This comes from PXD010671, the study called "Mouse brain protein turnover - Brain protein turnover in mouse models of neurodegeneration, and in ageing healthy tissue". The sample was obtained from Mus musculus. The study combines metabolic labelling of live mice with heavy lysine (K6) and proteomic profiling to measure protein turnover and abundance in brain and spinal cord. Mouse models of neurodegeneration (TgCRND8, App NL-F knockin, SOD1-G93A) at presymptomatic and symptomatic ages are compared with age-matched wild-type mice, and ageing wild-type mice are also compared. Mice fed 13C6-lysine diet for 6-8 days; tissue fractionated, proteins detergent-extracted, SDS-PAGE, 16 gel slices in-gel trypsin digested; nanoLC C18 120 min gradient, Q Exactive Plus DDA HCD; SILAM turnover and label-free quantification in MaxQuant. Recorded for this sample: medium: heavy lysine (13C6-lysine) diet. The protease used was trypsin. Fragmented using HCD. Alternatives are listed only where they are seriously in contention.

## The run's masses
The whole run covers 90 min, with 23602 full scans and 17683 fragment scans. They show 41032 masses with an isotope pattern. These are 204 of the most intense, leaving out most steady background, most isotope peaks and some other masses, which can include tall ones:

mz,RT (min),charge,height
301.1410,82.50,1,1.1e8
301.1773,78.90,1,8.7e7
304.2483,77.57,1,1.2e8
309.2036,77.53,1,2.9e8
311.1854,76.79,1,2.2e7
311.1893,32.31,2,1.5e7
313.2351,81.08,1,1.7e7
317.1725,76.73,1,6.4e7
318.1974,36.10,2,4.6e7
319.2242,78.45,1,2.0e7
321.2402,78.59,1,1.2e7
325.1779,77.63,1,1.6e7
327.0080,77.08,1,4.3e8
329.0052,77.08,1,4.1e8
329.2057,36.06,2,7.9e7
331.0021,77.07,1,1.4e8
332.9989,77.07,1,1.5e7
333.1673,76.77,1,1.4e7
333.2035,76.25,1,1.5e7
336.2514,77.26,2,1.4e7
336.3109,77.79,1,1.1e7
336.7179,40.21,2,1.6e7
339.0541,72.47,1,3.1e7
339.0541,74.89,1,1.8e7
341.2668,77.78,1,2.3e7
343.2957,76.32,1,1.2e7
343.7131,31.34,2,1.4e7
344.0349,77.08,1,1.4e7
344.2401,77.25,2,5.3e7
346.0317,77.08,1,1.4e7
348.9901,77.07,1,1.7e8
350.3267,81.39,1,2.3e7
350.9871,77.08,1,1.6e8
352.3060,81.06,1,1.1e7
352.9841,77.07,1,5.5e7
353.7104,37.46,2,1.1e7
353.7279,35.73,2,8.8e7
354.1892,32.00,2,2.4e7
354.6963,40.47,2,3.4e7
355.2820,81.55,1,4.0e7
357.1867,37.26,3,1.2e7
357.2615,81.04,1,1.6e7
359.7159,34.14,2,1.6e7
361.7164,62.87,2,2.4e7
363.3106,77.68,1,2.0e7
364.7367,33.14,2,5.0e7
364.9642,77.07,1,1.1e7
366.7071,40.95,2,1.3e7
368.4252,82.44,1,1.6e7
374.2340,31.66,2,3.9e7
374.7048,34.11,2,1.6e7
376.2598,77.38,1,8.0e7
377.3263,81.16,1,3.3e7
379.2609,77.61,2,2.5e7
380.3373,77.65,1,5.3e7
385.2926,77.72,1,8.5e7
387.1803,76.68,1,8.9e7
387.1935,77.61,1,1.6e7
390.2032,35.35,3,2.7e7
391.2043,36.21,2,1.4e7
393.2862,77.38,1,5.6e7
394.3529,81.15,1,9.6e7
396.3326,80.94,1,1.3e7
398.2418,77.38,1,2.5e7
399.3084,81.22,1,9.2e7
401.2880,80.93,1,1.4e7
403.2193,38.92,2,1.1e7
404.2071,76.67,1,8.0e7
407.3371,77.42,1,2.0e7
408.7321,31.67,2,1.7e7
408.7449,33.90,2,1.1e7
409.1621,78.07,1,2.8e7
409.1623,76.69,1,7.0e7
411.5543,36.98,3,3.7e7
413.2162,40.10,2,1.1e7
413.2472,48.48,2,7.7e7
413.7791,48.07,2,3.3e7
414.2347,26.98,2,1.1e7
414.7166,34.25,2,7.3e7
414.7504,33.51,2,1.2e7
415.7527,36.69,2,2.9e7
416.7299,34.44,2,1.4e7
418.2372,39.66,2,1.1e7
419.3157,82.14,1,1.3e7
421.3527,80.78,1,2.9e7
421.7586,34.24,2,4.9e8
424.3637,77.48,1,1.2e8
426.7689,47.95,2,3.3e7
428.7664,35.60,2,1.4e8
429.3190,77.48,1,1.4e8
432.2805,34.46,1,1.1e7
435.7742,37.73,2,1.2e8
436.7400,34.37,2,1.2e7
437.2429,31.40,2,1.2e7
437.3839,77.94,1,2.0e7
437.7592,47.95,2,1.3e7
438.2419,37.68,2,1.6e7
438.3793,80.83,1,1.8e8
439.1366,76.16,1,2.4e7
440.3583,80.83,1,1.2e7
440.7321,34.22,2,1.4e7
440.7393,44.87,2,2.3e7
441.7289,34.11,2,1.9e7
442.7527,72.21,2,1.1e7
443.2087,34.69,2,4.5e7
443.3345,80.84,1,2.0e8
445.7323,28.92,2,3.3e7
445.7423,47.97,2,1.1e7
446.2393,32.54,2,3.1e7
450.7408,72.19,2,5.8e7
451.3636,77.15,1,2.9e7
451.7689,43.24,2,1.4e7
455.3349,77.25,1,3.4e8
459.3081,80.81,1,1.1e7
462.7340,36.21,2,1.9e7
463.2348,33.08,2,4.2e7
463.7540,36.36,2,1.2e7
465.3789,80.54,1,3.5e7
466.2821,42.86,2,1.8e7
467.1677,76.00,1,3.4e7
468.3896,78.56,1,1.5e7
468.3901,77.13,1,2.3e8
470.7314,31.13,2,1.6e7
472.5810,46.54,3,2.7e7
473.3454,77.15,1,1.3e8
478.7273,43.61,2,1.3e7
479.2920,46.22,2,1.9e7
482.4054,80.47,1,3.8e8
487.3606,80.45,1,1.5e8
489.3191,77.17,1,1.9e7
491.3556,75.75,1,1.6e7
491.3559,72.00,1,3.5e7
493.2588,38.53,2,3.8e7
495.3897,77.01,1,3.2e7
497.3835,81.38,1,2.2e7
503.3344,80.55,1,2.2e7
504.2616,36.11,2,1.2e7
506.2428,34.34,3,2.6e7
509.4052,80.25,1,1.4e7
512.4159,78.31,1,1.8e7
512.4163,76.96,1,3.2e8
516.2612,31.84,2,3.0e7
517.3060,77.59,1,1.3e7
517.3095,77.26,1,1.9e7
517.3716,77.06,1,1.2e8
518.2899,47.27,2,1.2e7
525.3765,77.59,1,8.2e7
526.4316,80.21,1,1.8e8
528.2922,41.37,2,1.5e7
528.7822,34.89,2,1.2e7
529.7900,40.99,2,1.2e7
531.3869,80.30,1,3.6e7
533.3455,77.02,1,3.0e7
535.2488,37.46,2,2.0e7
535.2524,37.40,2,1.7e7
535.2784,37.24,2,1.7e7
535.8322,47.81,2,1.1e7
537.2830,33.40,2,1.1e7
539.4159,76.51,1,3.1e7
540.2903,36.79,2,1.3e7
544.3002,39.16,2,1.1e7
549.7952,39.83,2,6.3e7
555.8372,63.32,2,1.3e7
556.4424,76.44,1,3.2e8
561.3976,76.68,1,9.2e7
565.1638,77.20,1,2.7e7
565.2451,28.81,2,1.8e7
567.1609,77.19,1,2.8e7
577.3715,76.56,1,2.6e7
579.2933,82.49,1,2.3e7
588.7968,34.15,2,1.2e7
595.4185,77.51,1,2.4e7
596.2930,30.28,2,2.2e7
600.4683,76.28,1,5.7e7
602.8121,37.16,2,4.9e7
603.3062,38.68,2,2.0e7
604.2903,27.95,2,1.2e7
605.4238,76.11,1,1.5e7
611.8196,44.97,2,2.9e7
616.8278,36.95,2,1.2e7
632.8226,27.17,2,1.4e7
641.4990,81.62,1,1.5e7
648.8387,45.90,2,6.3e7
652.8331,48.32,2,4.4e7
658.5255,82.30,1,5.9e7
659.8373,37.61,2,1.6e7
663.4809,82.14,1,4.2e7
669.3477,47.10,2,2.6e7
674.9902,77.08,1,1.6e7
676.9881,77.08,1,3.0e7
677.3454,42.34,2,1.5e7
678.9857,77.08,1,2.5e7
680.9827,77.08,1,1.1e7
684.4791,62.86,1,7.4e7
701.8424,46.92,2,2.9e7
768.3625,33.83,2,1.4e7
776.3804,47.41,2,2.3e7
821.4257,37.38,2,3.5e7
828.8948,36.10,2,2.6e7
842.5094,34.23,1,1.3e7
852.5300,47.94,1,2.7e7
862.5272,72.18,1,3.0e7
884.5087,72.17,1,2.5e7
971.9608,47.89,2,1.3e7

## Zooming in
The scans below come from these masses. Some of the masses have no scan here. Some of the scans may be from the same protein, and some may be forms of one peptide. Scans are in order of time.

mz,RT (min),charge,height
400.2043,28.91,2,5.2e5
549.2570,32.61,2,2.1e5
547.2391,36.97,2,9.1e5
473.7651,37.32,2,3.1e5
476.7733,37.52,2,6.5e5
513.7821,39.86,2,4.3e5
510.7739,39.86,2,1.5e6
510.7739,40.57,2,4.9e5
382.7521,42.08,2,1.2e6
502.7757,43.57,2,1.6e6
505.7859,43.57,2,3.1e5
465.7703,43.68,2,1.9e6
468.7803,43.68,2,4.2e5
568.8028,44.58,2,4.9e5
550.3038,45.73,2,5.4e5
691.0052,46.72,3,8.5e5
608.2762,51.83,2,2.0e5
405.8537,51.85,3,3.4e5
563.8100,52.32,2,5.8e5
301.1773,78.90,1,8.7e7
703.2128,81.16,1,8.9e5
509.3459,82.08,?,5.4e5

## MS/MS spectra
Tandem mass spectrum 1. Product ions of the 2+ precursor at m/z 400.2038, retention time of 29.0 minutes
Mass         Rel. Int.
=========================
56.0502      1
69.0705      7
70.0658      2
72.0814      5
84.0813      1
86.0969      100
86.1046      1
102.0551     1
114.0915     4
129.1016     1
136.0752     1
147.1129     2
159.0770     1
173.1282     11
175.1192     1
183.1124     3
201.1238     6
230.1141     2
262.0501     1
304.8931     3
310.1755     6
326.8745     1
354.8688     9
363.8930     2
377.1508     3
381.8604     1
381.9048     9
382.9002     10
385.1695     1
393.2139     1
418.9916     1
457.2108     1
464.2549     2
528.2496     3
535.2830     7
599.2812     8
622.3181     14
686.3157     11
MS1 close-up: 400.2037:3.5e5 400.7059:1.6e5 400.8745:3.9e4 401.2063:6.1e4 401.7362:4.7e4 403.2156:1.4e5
Call: ISAAM[Oxidation]YK [firm]
Assigned peaks:
84.0813: K-NH3 immonium
86.0969: L/I immonium
129.1016: y1-H2O
136.0752: Y immonium
147.1129: y1
159.0770: internal SA
173.1282: a2
183.1124: b2-H2O
201.1238: b2
230.1141: internal SAA
310.1755: y2
377.1508: internal SAAM[Oxidation]
393.2139: y3-CH4SO
457.2108: y3
528.2496: y4
535.2830: y5-CH4SO
599.2812: y5
622.3181: y6-CH4SO
686.3157: y6

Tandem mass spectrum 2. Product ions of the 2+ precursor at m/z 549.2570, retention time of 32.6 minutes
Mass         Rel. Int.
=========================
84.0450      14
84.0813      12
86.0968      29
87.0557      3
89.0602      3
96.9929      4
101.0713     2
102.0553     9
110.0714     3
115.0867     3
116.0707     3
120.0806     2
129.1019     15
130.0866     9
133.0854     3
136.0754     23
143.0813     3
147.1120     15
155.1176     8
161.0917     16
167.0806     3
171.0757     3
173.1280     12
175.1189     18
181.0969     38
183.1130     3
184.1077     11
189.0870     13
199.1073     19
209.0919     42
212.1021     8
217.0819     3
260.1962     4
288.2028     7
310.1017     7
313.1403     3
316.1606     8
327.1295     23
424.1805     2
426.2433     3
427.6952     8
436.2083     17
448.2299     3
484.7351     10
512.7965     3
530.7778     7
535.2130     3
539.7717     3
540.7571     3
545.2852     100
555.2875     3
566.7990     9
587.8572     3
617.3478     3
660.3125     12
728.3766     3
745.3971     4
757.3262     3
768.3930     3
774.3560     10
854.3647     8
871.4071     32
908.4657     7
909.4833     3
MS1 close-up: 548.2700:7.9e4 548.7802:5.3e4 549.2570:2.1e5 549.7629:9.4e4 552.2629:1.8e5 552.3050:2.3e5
Call: EPPNDPC[Carbamidomethyl]LR [firm]
Assigned peaks:
84.0450: E-H2O immonium
86.0968: L/I immonium
87.0557: N immonium
102.0553: a1
175.1189: y1
184.1077: internal PN-CO
199.1073: a2
209.0919: b2-H2O
212.1021: internal PN
288.2028: y2
327.1295: internal PND
424.1805: internal PPND
427.6952: y7-NH3++
436.2083: y7++
448.2299: y3
484.7351: y8++
535.2130: b5-H2O
545.2852: y4
660.3125: y5
757.3262: y6-NH3
774.3560: y6
871.4071: y7

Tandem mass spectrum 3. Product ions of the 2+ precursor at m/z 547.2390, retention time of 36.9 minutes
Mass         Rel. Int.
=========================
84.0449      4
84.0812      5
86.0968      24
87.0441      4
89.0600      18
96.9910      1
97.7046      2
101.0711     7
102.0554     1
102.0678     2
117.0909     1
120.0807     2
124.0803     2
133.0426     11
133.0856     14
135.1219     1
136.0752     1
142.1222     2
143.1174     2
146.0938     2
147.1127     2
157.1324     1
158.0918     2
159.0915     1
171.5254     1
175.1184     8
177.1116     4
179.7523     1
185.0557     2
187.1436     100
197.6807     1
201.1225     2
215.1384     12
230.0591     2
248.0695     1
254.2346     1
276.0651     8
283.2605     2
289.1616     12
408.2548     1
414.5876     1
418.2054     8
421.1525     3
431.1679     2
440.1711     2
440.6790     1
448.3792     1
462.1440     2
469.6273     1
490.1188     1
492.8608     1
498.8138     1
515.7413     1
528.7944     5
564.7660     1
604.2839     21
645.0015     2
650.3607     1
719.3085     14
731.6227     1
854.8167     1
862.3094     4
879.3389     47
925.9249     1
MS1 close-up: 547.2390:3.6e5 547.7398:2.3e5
Call: TIC[Carbamidomethyl]DWEGGR [firm]
Assigned peaks:
84.0449: E-H2O immonium
86.0968: L/I immonium
102.0554: E immonium
133.0426: C(cam) immonium
158.0918: y1-NH3
159.0915: W immonium
175.1184: y1
187.1436: a2
215.1384: b2
248.0695: internal C[Carbamidomethyl]D-CO
276.0651: internal C[Carbamidomethyl]D
289.1616: y3
418.2054: y4
431.1679: y7-H2O++
440.1711: y7++
462.1440: internal C[Carbamidomethyl]DW
604.2839: y5
719.3085: y6
862.3094: y7-NH3
879.3389: y7

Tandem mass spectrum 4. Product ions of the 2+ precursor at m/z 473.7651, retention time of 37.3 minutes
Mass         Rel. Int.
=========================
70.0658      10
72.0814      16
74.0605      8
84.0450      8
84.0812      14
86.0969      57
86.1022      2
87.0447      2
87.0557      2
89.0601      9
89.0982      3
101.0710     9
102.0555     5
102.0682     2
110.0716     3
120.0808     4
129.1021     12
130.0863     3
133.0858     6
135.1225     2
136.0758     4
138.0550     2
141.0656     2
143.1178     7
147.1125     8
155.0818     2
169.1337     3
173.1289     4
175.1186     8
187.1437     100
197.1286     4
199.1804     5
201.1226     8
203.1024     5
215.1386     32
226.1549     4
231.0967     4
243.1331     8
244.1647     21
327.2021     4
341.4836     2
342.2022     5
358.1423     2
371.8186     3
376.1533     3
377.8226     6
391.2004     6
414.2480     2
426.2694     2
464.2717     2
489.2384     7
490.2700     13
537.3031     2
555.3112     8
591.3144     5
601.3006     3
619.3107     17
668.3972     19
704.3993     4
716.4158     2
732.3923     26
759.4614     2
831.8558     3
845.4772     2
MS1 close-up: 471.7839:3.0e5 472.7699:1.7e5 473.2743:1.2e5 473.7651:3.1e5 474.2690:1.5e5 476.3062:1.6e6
Call: TLIEVM[Oxidation]PK [firm]
Assigned peaks:
70.0658: P immonium
72.0814: V immonium
74.0605: a1
84.0450: E-H2O immonium
84.0812: K-NH3 immonium
86.0969: L/I immonium
102.0555: E immonium
129.1021: y1-H2O
130.0863: y1-NH3
147.1125: y1
187.1437: a2
197.1286: b2-H2O
215.1386: b2
226.1549: y2-H2O
243.1331: internal IE
244.1647: y2
327.2021: y3-CH4SO
342.2022: internal IEV
358.1423: internal EVM[Oxidation]-H2O
376.1533: internal EVM[Oxidation]
391.2004: y3
426.2694: y4-CH4SO
489.2384: internal IEVM[Oxidation]
490.2700: y4
555.3112: y5-CH4SO
601.3006: y5-H2O
619.3107: y5
668.3972: y6-CH4SO
732.3923: y6
845.4772: y7

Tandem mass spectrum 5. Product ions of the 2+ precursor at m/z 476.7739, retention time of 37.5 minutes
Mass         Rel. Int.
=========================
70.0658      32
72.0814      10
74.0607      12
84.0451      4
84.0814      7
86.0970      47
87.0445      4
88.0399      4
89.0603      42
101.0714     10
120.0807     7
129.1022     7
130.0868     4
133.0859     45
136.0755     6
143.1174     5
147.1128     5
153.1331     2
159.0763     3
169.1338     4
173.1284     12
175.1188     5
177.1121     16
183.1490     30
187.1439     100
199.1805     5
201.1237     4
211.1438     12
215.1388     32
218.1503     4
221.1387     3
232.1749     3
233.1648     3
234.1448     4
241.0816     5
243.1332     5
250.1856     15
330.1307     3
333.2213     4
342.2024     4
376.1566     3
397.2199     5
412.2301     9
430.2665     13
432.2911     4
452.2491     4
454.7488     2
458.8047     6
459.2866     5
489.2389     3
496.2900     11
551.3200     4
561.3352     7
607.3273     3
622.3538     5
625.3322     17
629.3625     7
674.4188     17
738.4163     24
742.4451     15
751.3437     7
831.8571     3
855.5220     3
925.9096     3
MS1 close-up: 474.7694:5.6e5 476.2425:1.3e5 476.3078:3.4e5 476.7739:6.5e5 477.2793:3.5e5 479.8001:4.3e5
Compared with scan 4, the neutral mass is about 6.02 Da heavier. Recurring here: scan 4's b2. Moved by the same mass: scan 4's y1 to 153.1331, y2 to 250.1856, y3 to 397.2199, y4 to 496.2900, y5 to 625.3322.
Call: TLIEVM[Oxidation]PK[Label:13C(6)] [firm]
Assigned peaks:
70.0658: P immonium
72.0814: V immonium
74.0607: a1
84.0451: E-H2O immonium
86.0970: L/I immonium
153.1331: y1
187.1439: a2
215.1388: b2
232.1749: y2-H2O
243.1332: internal IE
250.1856: y2
333.2213: y3-CH4SO
342.2024: internal IEV
376.1566: internal EVM[Oxidation]
397.2199: y3
432.2911: y4-CH4SO
489.2389: internal IEVM[Oxidation]
496.2900: y4
561.3352: y5-CH4SO
607.3273: y5-H2O
625.3322: y5
674.4188: y6-CH4SO
738.4163: y6

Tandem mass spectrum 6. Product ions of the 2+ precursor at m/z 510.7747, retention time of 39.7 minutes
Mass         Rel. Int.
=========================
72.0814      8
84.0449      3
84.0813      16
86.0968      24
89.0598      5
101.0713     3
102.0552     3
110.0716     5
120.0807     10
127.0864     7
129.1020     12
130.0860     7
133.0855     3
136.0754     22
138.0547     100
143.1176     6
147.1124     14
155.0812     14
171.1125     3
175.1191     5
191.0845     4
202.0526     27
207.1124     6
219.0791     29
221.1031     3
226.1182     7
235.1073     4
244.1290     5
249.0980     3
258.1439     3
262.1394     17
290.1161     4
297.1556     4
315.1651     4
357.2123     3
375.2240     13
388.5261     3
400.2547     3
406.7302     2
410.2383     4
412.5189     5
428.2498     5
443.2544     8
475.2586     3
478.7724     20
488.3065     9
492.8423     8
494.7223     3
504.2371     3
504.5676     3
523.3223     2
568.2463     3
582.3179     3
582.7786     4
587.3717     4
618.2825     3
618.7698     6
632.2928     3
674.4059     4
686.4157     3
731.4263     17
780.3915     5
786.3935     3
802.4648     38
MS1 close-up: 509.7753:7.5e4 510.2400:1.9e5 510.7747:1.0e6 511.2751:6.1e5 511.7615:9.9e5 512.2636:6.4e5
Call: AM[Oxidation]AGSVLLDK [firm]
Assigned peaks:
72.0814: V immonium
84.0813: K-NH3 immonium
86.0968: L/I immonium
129.1020: y1-H2O
130.0860: y1-NH3
147.1124: y1
155.0812: b2-CH4SO
191.0845: a2
219.0791: b2
226.1182: b3-CH4SO
244.1290: y2-H2O
262.1394: y2
290.1161: b3
315.1651: internal AGSV
357.2123: y3-H2O
375.2240: y3
443.2544: y9-CH4SO++
475.2586: y9++
478.7724: prec-CH4SO++
488.3065: y4
587.3717: y5
674.4059: y6
731.4263: y7
802.4648: y8

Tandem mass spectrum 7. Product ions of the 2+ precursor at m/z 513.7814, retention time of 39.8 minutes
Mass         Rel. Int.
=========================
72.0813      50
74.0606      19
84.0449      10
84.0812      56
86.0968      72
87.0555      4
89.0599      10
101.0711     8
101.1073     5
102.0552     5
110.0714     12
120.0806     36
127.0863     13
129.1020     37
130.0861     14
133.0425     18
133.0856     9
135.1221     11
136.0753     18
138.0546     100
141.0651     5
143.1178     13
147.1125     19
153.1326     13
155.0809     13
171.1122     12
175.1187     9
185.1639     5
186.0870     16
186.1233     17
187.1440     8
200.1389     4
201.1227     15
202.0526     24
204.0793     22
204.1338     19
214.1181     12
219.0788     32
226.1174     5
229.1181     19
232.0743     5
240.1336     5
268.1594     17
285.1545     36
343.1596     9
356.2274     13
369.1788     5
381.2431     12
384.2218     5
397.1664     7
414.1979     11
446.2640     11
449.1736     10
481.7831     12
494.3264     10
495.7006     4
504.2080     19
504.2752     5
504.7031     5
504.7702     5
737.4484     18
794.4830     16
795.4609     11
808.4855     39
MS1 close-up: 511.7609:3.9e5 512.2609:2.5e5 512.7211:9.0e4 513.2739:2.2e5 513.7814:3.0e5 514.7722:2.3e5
Against scan 6, the neutral mass is about 6.01 Da heavier. Recurring here: scan 6's b2. Shifted by that mass: that scan's y2 to 268.1594, y3 to 381.2431, y4 to 494.3264, y7 to 737.4484, y8 to 808.4855.
Call: AM[Oxidation]AGSVLLDK[Label:13C(6)] [firm]
Assigned peaks:
72.0813: V immonium
86.0968: L/I immonium
135.1221: y1-H2O
153.1326: y1
155.0809: b2-CH4SO
219.0788: b2
226.1174: b3-CH4SO
268.1594: y2
381.2431: y3
481.7831: prec-CH4SO++
494.3264: y4
737.4484: y7
808.4855: y8

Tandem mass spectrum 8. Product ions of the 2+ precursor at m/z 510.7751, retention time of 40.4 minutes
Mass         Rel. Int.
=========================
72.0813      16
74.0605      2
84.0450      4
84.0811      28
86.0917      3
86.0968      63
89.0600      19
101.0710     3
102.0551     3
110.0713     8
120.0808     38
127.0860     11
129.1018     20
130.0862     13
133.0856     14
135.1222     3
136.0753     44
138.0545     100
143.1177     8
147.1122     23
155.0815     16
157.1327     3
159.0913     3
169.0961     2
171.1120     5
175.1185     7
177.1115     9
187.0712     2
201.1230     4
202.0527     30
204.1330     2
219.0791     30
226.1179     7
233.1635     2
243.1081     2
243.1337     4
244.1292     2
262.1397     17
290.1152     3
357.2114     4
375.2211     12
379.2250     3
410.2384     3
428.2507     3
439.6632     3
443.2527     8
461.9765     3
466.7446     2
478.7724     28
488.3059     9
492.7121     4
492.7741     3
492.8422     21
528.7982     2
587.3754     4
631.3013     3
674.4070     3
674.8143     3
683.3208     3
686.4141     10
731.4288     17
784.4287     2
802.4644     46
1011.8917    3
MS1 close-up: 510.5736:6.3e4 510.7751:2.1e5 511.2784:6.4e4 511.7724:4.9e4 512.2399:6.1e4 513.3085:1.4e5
The same precursor as scan 6. Recurring here: that scan's y1, y2, y3, y4, y5, y6, y7 and y8.
Call: AM[Oxidation]AGSVLLDK [firm]
Assigned peaks:
72.0813: V immonium
84.0811: K-NH3 immonium
86.0968: L/I immonium
129.1018: y1-H2O
130.0862: y1-NH3
147.1122: y1
155.0815: b2-CH4SO
219.0791: b2
226.1179: b3-CH4SO
244.1292: y2-H2O
262.1397: y2
290.1152: b3
357.2114: y3-H2O
375.2211: y3
466.7446: y9-NH3++
478.7724: prec-CH4SO++
488.3059: y4
587.3754: y5
674.4070: y6
731.4288: y7
802.4644: y8

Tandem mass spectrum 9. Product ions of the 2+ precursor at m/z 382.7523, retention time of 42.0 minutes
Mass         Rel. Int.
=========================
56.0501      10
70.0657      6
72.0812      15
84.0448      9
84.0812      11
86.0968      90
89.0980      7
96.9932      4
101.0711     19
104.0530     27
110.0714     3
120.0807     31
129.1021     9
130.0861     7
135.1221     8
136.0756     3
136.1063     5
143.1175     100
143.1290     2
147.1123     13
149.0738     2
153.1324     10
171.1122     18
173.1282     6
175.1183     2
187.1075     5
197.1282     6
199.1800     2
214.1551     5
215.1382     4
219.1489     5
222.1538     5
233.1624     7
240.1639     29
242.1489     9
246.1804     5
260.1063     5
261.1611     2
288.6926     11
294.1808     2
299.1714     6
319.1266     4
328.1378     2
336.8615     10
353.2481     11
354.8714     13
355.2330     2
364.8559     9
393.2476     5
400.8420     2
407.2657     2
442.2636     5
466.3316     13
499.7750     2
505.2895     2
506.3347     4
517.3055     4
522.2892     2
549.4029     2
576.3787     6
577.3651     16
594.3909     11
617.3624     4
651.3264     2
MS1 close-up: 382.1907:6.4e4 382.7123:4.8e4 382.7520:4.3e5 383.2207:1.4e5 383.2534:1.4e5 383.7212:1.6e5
Call: GLQLLSK[Label:13C(6)] [firm]
Assigned peaks:
84.0448: Q-NH3 immonium
86.0968: L/I immonium
101.0711: Q immonium
135.1221: y1-H2O
136.1063: y1-NH3
143.1175: a2
153.1324: y1
171.1122: b2
214.1551: internal LQ-CO
222.1538: y2-H2O
240.1639: y2
242.1489: internal LQ
288.6926: y5-H2O++
299.1714: b3
353.2481: y3
355.2330: internal LQL
442.2636: internal QLLS
466.3316: y4
576.3787: y5-H2O
577.3651: y5-NH3
594.3909: y5

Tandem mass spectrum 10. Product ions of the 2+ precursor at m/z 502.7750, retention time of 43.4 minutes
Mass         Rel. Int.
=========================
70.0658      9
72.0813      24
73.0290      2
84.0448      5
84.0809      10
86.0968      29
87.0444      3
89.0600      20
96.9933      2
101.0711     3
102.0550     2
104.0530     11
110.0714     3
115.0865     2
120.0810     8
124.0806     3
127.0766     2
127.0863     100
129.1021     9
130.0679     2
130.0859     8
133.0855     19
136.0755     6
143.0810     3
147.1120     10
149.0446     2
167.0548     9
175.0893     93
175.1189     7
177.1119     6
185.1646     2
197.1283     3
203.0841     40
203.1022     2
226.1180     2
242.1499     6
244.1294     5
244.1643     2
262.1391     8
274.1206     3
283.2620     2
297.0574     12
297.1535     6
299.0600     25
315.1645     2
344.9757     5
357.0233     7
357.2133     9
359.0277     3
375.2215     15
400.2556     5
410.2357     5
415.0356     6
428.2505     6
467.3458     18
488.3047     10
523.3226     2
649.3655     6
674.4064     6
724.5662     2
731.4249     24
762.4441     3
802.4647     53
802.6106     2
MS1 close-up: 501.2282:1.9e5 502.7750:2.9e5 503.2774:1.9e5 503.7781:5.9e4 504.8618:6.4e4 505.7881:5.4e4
Compared with scan 6, the neutral mass is about 16.00 Da lighter. Recurring here: scan 6's y1, y2, y3, y4, y6, y7 and y8. Shifted by that mass: scan 6's b2 to 203.0841, b3 to 274.1206.
Call: AMAGSVLLDK [firm]
Assigned peaks:
72.0813: V immonium
84.0809: K-NH3 immonium
86.0968: L/I immonium
104.0530: M immonium
129.1021: y1-H2O
130.0859: y1-NH3
147.1120: y1
175.0893: a2
203.0841: b2
244.1294: y2-H2O
262.1391: y2
274.1206: b3
315.1645: internal AGSV
357.2133: y3-H2O
375.2215: y3
488.3047: y4
674.4064: y6
731.4249: y7
802.4647: y8

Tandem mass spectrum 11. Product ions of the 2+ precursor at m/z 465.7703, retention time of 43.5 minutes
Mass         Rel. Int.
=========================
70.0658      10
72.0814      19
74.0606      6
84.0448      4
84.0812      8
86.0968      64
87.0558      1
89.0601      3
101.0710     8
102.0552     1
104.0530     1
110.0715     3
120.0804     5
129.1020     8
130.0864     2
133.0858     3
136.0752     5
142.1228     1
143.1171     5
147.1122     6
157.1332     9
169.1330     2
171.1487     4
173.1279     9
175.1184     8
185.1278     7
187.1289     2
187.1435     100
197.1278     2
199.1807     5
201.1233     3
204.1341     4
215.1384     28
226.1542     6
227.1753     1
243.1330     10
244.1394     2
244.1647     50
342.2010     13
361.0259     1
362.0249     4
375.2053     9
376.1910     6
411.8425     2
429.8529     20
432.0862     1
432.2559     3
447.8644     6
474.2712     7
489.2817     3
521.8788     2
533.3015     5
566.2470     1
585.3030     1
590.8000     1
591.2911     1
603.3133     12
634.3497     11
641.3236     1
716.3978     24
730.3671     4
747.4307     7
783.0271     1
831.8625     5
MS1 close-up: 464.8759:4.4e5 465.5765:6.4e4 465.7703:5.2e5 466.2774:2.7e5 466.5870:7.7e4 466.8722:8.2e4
Against scan 4, the neutral mass is about 15.99 Da lighter. Recurring here: that scan's b2, y1 and y2. Shifted by that mass: that scan's y3 to 375.2053, y4 to 474.2712, y5 to 603.3133, y6 to 716.3978.
Call: TLIEVMPK [firm]
Assigned peaks:
70.0658: P immonium
72.0814: V immonium
74.0606: a1
84.0448: E-H2O immonium
84.0812: K-NH3 immonium
86.0968: L/I immonium
102.0552: E immonium
104.0530: M immonium
129.1020: y1-H2O
130.0864: y1-NH3
147.1122: y1
187.1435: a2
197.1278: b2-H2O
199.1807: internal LI-CO
215.1384: b2
226.1542: y2-H2O
227.1753: internal LI
243.1330: internal IE
244.1647: y2
342.2010: internal IEV
375.2053: y3
474.2712: y4
585.3030: y5-H2O
603.3133: y5
716.3978: y6
Likely co-fragmented peptide: ALLTTGSLR/2 at m/z 466.28, with y1 175.1184, b2 185.1278, y4 432.2559, y5 533.3015, y6 634.3497, y7 747.4307

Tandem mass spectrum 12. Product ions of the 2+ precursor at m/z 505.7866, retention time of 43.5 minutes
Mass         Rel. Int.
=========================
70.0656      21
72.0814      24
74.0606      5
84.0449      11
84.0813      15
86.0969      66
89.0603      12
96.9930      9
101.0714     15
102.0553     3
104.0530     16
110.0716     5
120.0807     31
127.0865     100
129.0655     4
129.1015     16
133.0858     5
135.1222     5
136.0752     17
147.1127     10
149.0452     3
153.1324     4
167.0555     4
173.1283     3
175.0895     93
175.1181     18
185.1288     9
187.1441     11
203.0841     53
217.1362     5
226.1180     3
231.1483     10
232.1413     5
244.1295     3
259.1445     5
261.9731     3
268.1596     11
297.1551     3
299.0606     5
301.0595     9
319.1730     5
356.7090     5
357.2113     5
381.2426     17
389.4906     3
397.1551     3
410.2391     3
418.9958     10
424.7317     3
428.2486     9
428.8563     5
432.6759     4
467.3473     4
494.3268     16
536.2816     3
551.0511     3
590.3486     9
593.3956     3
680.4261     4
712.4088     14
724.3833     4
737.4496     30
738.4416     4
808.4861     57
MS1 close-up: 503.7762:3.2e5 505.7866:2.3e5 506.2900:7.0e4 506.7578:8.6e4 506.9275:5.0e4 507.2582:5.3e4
Against scan 10, the neutral mass is about 6.02 Da heavier. Recurring here: that scan's b2. Moved by the same mass: that scan's y1 to 153.1324, y2 to 268.1596, y3 to 381.2426, y4 to 494.3268, y6 to 680.4261.
Call: AMAGSVLLDK[Label:13C(6)] [firm]
Assigned peaks:
72.0814: V immonium
86.0969: L/I immonium
101.0714: internal AG-CO
104.0530: M immonium
129.0655: internal AG
135.1222: y1-H2O
153.1324: y1
175.0895: a2
203.0841: b2
226.1180: internal GSV-H2O
244.1295: internal GSV
268.1596: y2
357.2113: internal GSVL
381.2426: y3
494.3268: y4
593.3956: y5
680.4261: y6
737.4496: y7
808.4861: y8

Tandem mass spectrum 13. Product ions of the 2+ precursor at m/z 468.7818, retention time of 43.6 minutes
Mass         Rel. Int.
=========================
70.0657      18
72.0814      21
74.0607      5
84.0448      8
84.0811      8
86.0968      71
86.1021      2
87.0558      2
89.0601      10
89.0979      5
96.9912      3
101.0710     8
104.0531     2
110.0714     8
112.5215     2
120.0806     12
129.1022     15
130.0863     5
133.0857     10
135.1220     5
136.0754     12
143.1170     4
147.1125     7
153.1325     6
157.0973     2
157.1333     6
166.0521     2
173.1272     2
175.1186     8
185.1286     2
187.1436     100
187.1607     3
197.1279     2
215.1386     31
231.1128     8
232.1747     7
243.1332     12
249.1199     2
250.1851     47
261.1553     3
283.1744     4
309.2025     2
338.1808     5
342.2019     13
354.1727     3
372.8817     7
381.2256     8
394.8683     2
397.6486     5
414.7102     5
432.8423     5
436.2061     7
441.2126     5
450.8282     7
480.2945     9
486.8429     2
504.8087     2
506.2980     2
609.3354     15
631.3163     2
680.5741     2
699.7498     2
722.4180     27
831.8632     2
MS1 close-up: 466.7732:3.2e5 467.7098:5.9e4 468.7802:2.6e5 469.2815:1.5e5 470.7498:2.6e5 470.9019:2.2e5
Compared with scan 11, the neutral mass is about 6.02 Da heavier. Recurring here: scan 11's b2. Moved by the same mass: that scan's y1 to 153.1325, y2 to 250.1851, y3 to 381.2256, y4 to 480.2945, y5 to 609.3354.
Call: TLIEVMPK[Label:13C(6)] [firm]
Assigned peaks:
70.0657: P immonium
72.0814: V immonium
74.0607: a1
84.0448: E-H2O immonium
86.0968: L/I immonium
104.0531: M immonium
135.1220: y1-H2O
153.1325: y1
187.1436: a2
197.1279: b2-H2O
215.1386: b2
232.1747: y2-H2O
243.1332: internal IE
250.1851: y2
342.2019: internal IEV
381.2256: y3
480.2945: y4
609.3354: y5
722.4180: y6

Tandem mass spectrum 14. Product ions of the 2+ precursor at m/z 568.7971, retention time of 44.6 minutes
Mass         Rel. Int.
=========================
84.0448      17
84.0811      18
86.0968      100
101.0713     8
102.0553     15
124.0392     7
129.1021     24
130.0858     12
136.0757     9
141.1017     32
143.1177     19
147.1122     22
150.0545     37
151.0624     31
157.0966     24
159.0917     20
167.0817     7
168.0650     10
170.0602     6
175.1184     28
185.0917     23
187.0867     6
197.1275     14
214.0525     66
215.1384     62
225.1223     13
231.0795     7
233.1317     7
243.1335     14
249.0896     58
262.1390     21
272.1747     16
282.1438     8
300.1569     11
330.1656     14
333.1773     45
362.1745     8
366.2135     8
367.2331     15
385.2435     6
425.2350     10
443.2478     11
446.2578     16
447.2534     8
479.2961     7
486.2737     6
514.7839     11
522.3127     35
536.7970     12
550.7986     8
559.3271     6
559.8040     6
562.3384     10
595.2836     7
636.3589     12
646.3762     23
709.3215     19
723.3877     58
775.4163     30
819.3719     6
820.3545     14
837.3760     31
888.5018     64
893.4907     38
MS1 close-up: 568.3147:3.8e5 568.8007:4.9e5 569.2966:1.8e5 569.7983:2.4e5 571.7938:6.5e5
Call: TM[Oxidation]LESLIADK [firm]
Assigned peaks:
84.0448: E-H2O immonium
84.0811: K-NH3 immonium
86.0968: L/I immonium
102.0553: E immonium
129.1021: y1-H2O
130.0858: y1-NH3
147.1122: y1
185.0917: b2-CH4SO
231.0795: b2-H2O
249.0896: b2
262.1390: y2
300.1569: internal IAD
330.1656: internal LES
333.1773: y3
362.1745: b3
385.2435: internal SLIA
443.2478: internal LESL
446.2578: y4
536.7970: prec-CH4SO++
646.3762: y6
775.4163: y7
888.5018: y8

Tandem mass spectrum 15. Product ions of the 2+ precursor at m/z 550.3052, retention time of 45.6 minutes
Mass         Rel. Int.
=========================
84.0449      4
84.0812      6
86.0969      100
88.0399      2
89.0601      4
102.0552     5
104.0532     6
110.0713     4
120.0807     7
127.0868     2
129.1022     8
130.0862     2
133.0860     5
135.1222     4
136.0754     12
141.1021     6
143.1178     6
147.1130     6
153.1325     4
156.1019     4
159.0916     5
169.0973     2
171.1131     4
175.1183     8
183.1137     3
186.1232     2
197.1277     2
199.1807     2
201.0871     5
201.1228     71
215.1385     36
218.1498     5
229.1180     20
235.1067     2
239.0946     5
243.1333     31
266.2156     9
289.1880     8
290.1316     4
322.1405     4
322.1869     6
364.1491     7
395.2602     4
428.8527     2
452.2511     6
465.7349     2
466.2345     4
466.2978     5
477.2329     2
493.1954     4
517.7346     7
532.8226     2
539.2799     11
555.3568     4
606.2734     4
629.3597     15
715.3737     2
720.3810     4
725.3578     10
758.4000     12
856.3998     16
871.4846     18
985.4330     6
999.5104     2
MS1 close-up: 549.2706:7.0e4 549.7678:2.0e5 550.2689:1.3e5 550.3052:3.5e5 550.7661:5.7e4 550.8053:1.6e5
Call: DIIEYAELK[Label:13C(6)] [firm]
Assigned peaks:
84.0449: E-H2O immonium
86.0969: L/I immonium
88.0399: a1
102.0552: E immonium
135.1222: y1-H2O
136.0754: Y immonium
153.1325: y1
201.0871: internal AE
201.1228: a2
215.1385: internal IE-CO
229.1180: b2
235.1067: internal YA
243.1333: internal IE
266.2156: y2
364.1491: internal EYA
395.2602: y3
466.2978: y4
477.2329: internal IEYA
493.1954: internal EYAE
629.3597: y5
758.4000: y6
871.4846: y7

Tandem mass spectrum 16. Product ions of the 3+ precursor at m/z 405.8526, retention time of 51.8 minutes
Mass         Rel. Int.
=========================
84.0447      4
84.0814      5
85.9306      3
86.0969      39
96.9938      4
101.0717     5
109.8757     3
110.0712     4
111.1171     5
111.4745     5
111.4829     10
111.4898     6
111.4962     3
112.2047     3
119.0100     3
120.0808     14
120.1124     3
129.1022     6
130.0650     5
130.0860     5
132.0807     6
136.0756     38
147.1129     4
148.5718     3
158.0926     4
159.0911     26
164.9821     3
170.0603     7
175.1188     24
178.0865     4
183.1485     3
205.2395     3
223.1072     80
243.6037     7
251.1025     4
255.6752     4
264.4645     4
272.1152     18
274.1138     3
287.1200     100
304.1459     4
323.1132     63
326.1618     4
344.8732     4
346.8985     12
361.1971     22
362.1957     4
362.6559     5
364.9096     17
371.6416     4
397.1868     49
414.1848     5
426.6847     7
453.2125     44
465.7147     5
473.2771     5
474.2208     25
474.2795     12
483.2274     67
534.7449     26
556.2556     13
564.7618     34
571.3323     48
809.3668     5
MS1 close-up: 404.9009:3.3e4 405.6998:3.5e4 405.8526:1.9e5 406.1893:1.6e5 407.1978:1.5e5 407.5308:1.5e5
Call: SYLQDPIWR with a calcium ion in place of two protons (+37.947 Da); the site is not settled [good]
Assigned peaks:
84.0447: Q-NH3 immonium
86.0969: L/I immonium
101.0717: Q immonium
136.0756: Y immonium
158.0926: y1-NH3
159.0911: W immonium
175.1188: y1
223.1072: a2
251.1025: b2
361.1971: y2
362.6559: y5++
426.6847: y6++
474.2208: y7-H2O++
474.2795: y3
483.2274: y7++
564.7618: y8++
571.3323: y4

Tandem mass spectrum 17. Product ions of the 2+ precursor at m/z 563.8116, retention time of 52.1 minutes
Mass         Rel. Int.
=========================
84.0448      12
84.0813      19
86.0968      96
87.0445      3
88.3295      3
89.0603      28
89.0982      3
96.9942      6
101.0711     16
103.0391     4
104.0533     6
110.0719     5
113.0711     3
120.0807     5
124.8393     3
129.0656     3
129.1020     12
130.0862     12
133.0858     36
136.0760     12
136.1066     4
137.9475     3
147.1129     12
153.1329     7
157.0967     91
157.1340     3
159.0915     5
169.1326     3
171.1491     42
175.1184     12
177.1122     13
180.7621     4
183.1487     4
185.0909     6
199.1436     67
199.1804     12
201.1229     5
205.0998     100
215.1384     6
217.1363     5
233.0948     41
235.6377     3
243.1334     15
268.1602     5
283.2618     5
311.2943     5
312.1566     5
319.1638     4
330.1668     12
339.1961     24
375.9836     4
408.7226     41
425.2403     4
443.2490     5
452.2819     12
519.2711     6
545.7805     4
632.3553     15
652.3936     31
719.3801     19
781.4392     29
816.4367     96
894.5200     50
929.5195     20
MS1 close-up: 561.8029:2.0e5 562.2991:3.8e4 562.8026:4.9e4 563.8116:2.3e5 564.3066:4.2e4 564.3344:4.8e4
Call: TMLESLIADK[Label:13C(6)] [firm]
Assigned peaks:
84.0448: E-H2O immonium
86.0968: L/I immonium
104.0533: M immonium
136.1066: y1-NH3
153.1329: y1
205.0998: a2
233.0948: b2
268.1602: y2
312.1566: internal LES-H2O
330.1668: internal LES
339.1961: y3
443.2490: internal LESL
452.2819: y4
652.3936: y6
781.4392: y7
894.5200: y8

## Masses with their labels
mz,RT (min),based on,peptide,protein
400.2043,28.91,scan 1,ISAAM[Oxidation]YK,Cyfip2
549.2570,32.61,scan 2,EPPNDPC[Carbamidomethyl]LR,Cyfip2
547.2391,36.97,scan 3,TIC[Carbamidomethyl]DWEGGR,Cyfip2
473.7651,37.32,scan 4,TLIEVM[Oxidation]PK,Cyfip2
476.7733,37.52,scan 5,TLIEVM[Oxidation]PK[Label:13C(6)],Cyfip2
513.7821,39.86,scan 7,AM[Oxidation]AGSVLLDK[Label:13C(6)],Cyfip2
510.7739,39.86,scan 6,AM[Oxidation]AGSVLLDK,Cyfip2
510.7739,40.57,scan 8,AM[Oxidation]AGSVLLDK,Cyfip2
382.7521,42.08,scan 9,GLQLLSK[Label:13C(6)],Cyfip2
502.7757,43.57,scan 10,AMAGSVLLDK,Cyfip2
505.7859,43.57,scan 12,AMAGSVLLDK[Label:13C(6)],Cyfip2
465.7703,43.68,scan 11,TLIEVMPK,Cyfip2
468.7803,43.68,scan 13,TLIEVMPK[Label:13C(6)],Cyfip2
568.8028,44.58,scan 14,TM[Oxidation]LESLIADK,Cyfip2 (or a close relative)
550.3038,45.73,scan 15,DIIEYAELK[Label:13C(6)],Cyfip2
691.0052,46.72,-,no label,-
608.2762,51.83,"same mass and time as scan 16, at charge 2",SYLQDPIWR with a calcium ion in place of two protons (+37.947 Da); the site is not settled,Cyfip2
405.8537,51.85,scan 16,"SYLQDPIWR plus a calcium ion in place of two protons (+37.947 Da), site not determined",Cyfip2
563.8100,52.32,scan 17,TMLESLIADK[Label:13C(6)],Cyfip2 (or a close relative)
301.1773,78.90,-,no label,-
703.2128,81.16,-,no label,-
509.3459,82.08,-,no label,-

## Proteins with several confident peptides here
- Scans 1, 2, 3, 4, 5, 6, 7, 8, 9, 10, 11, 12, 13, 14, 15, 16 and 17: 9 peptides of Cytoplasmic FMR1-interacting protein 2 (Cyfip2, Q5SQX6). These scans cover residues 396-402, 516-533, 563-572, 715-724, 771-777, 950-957, 981-989 and 1101-1109 of its 1253 residues. 1 of the peptides could also come from a close relative.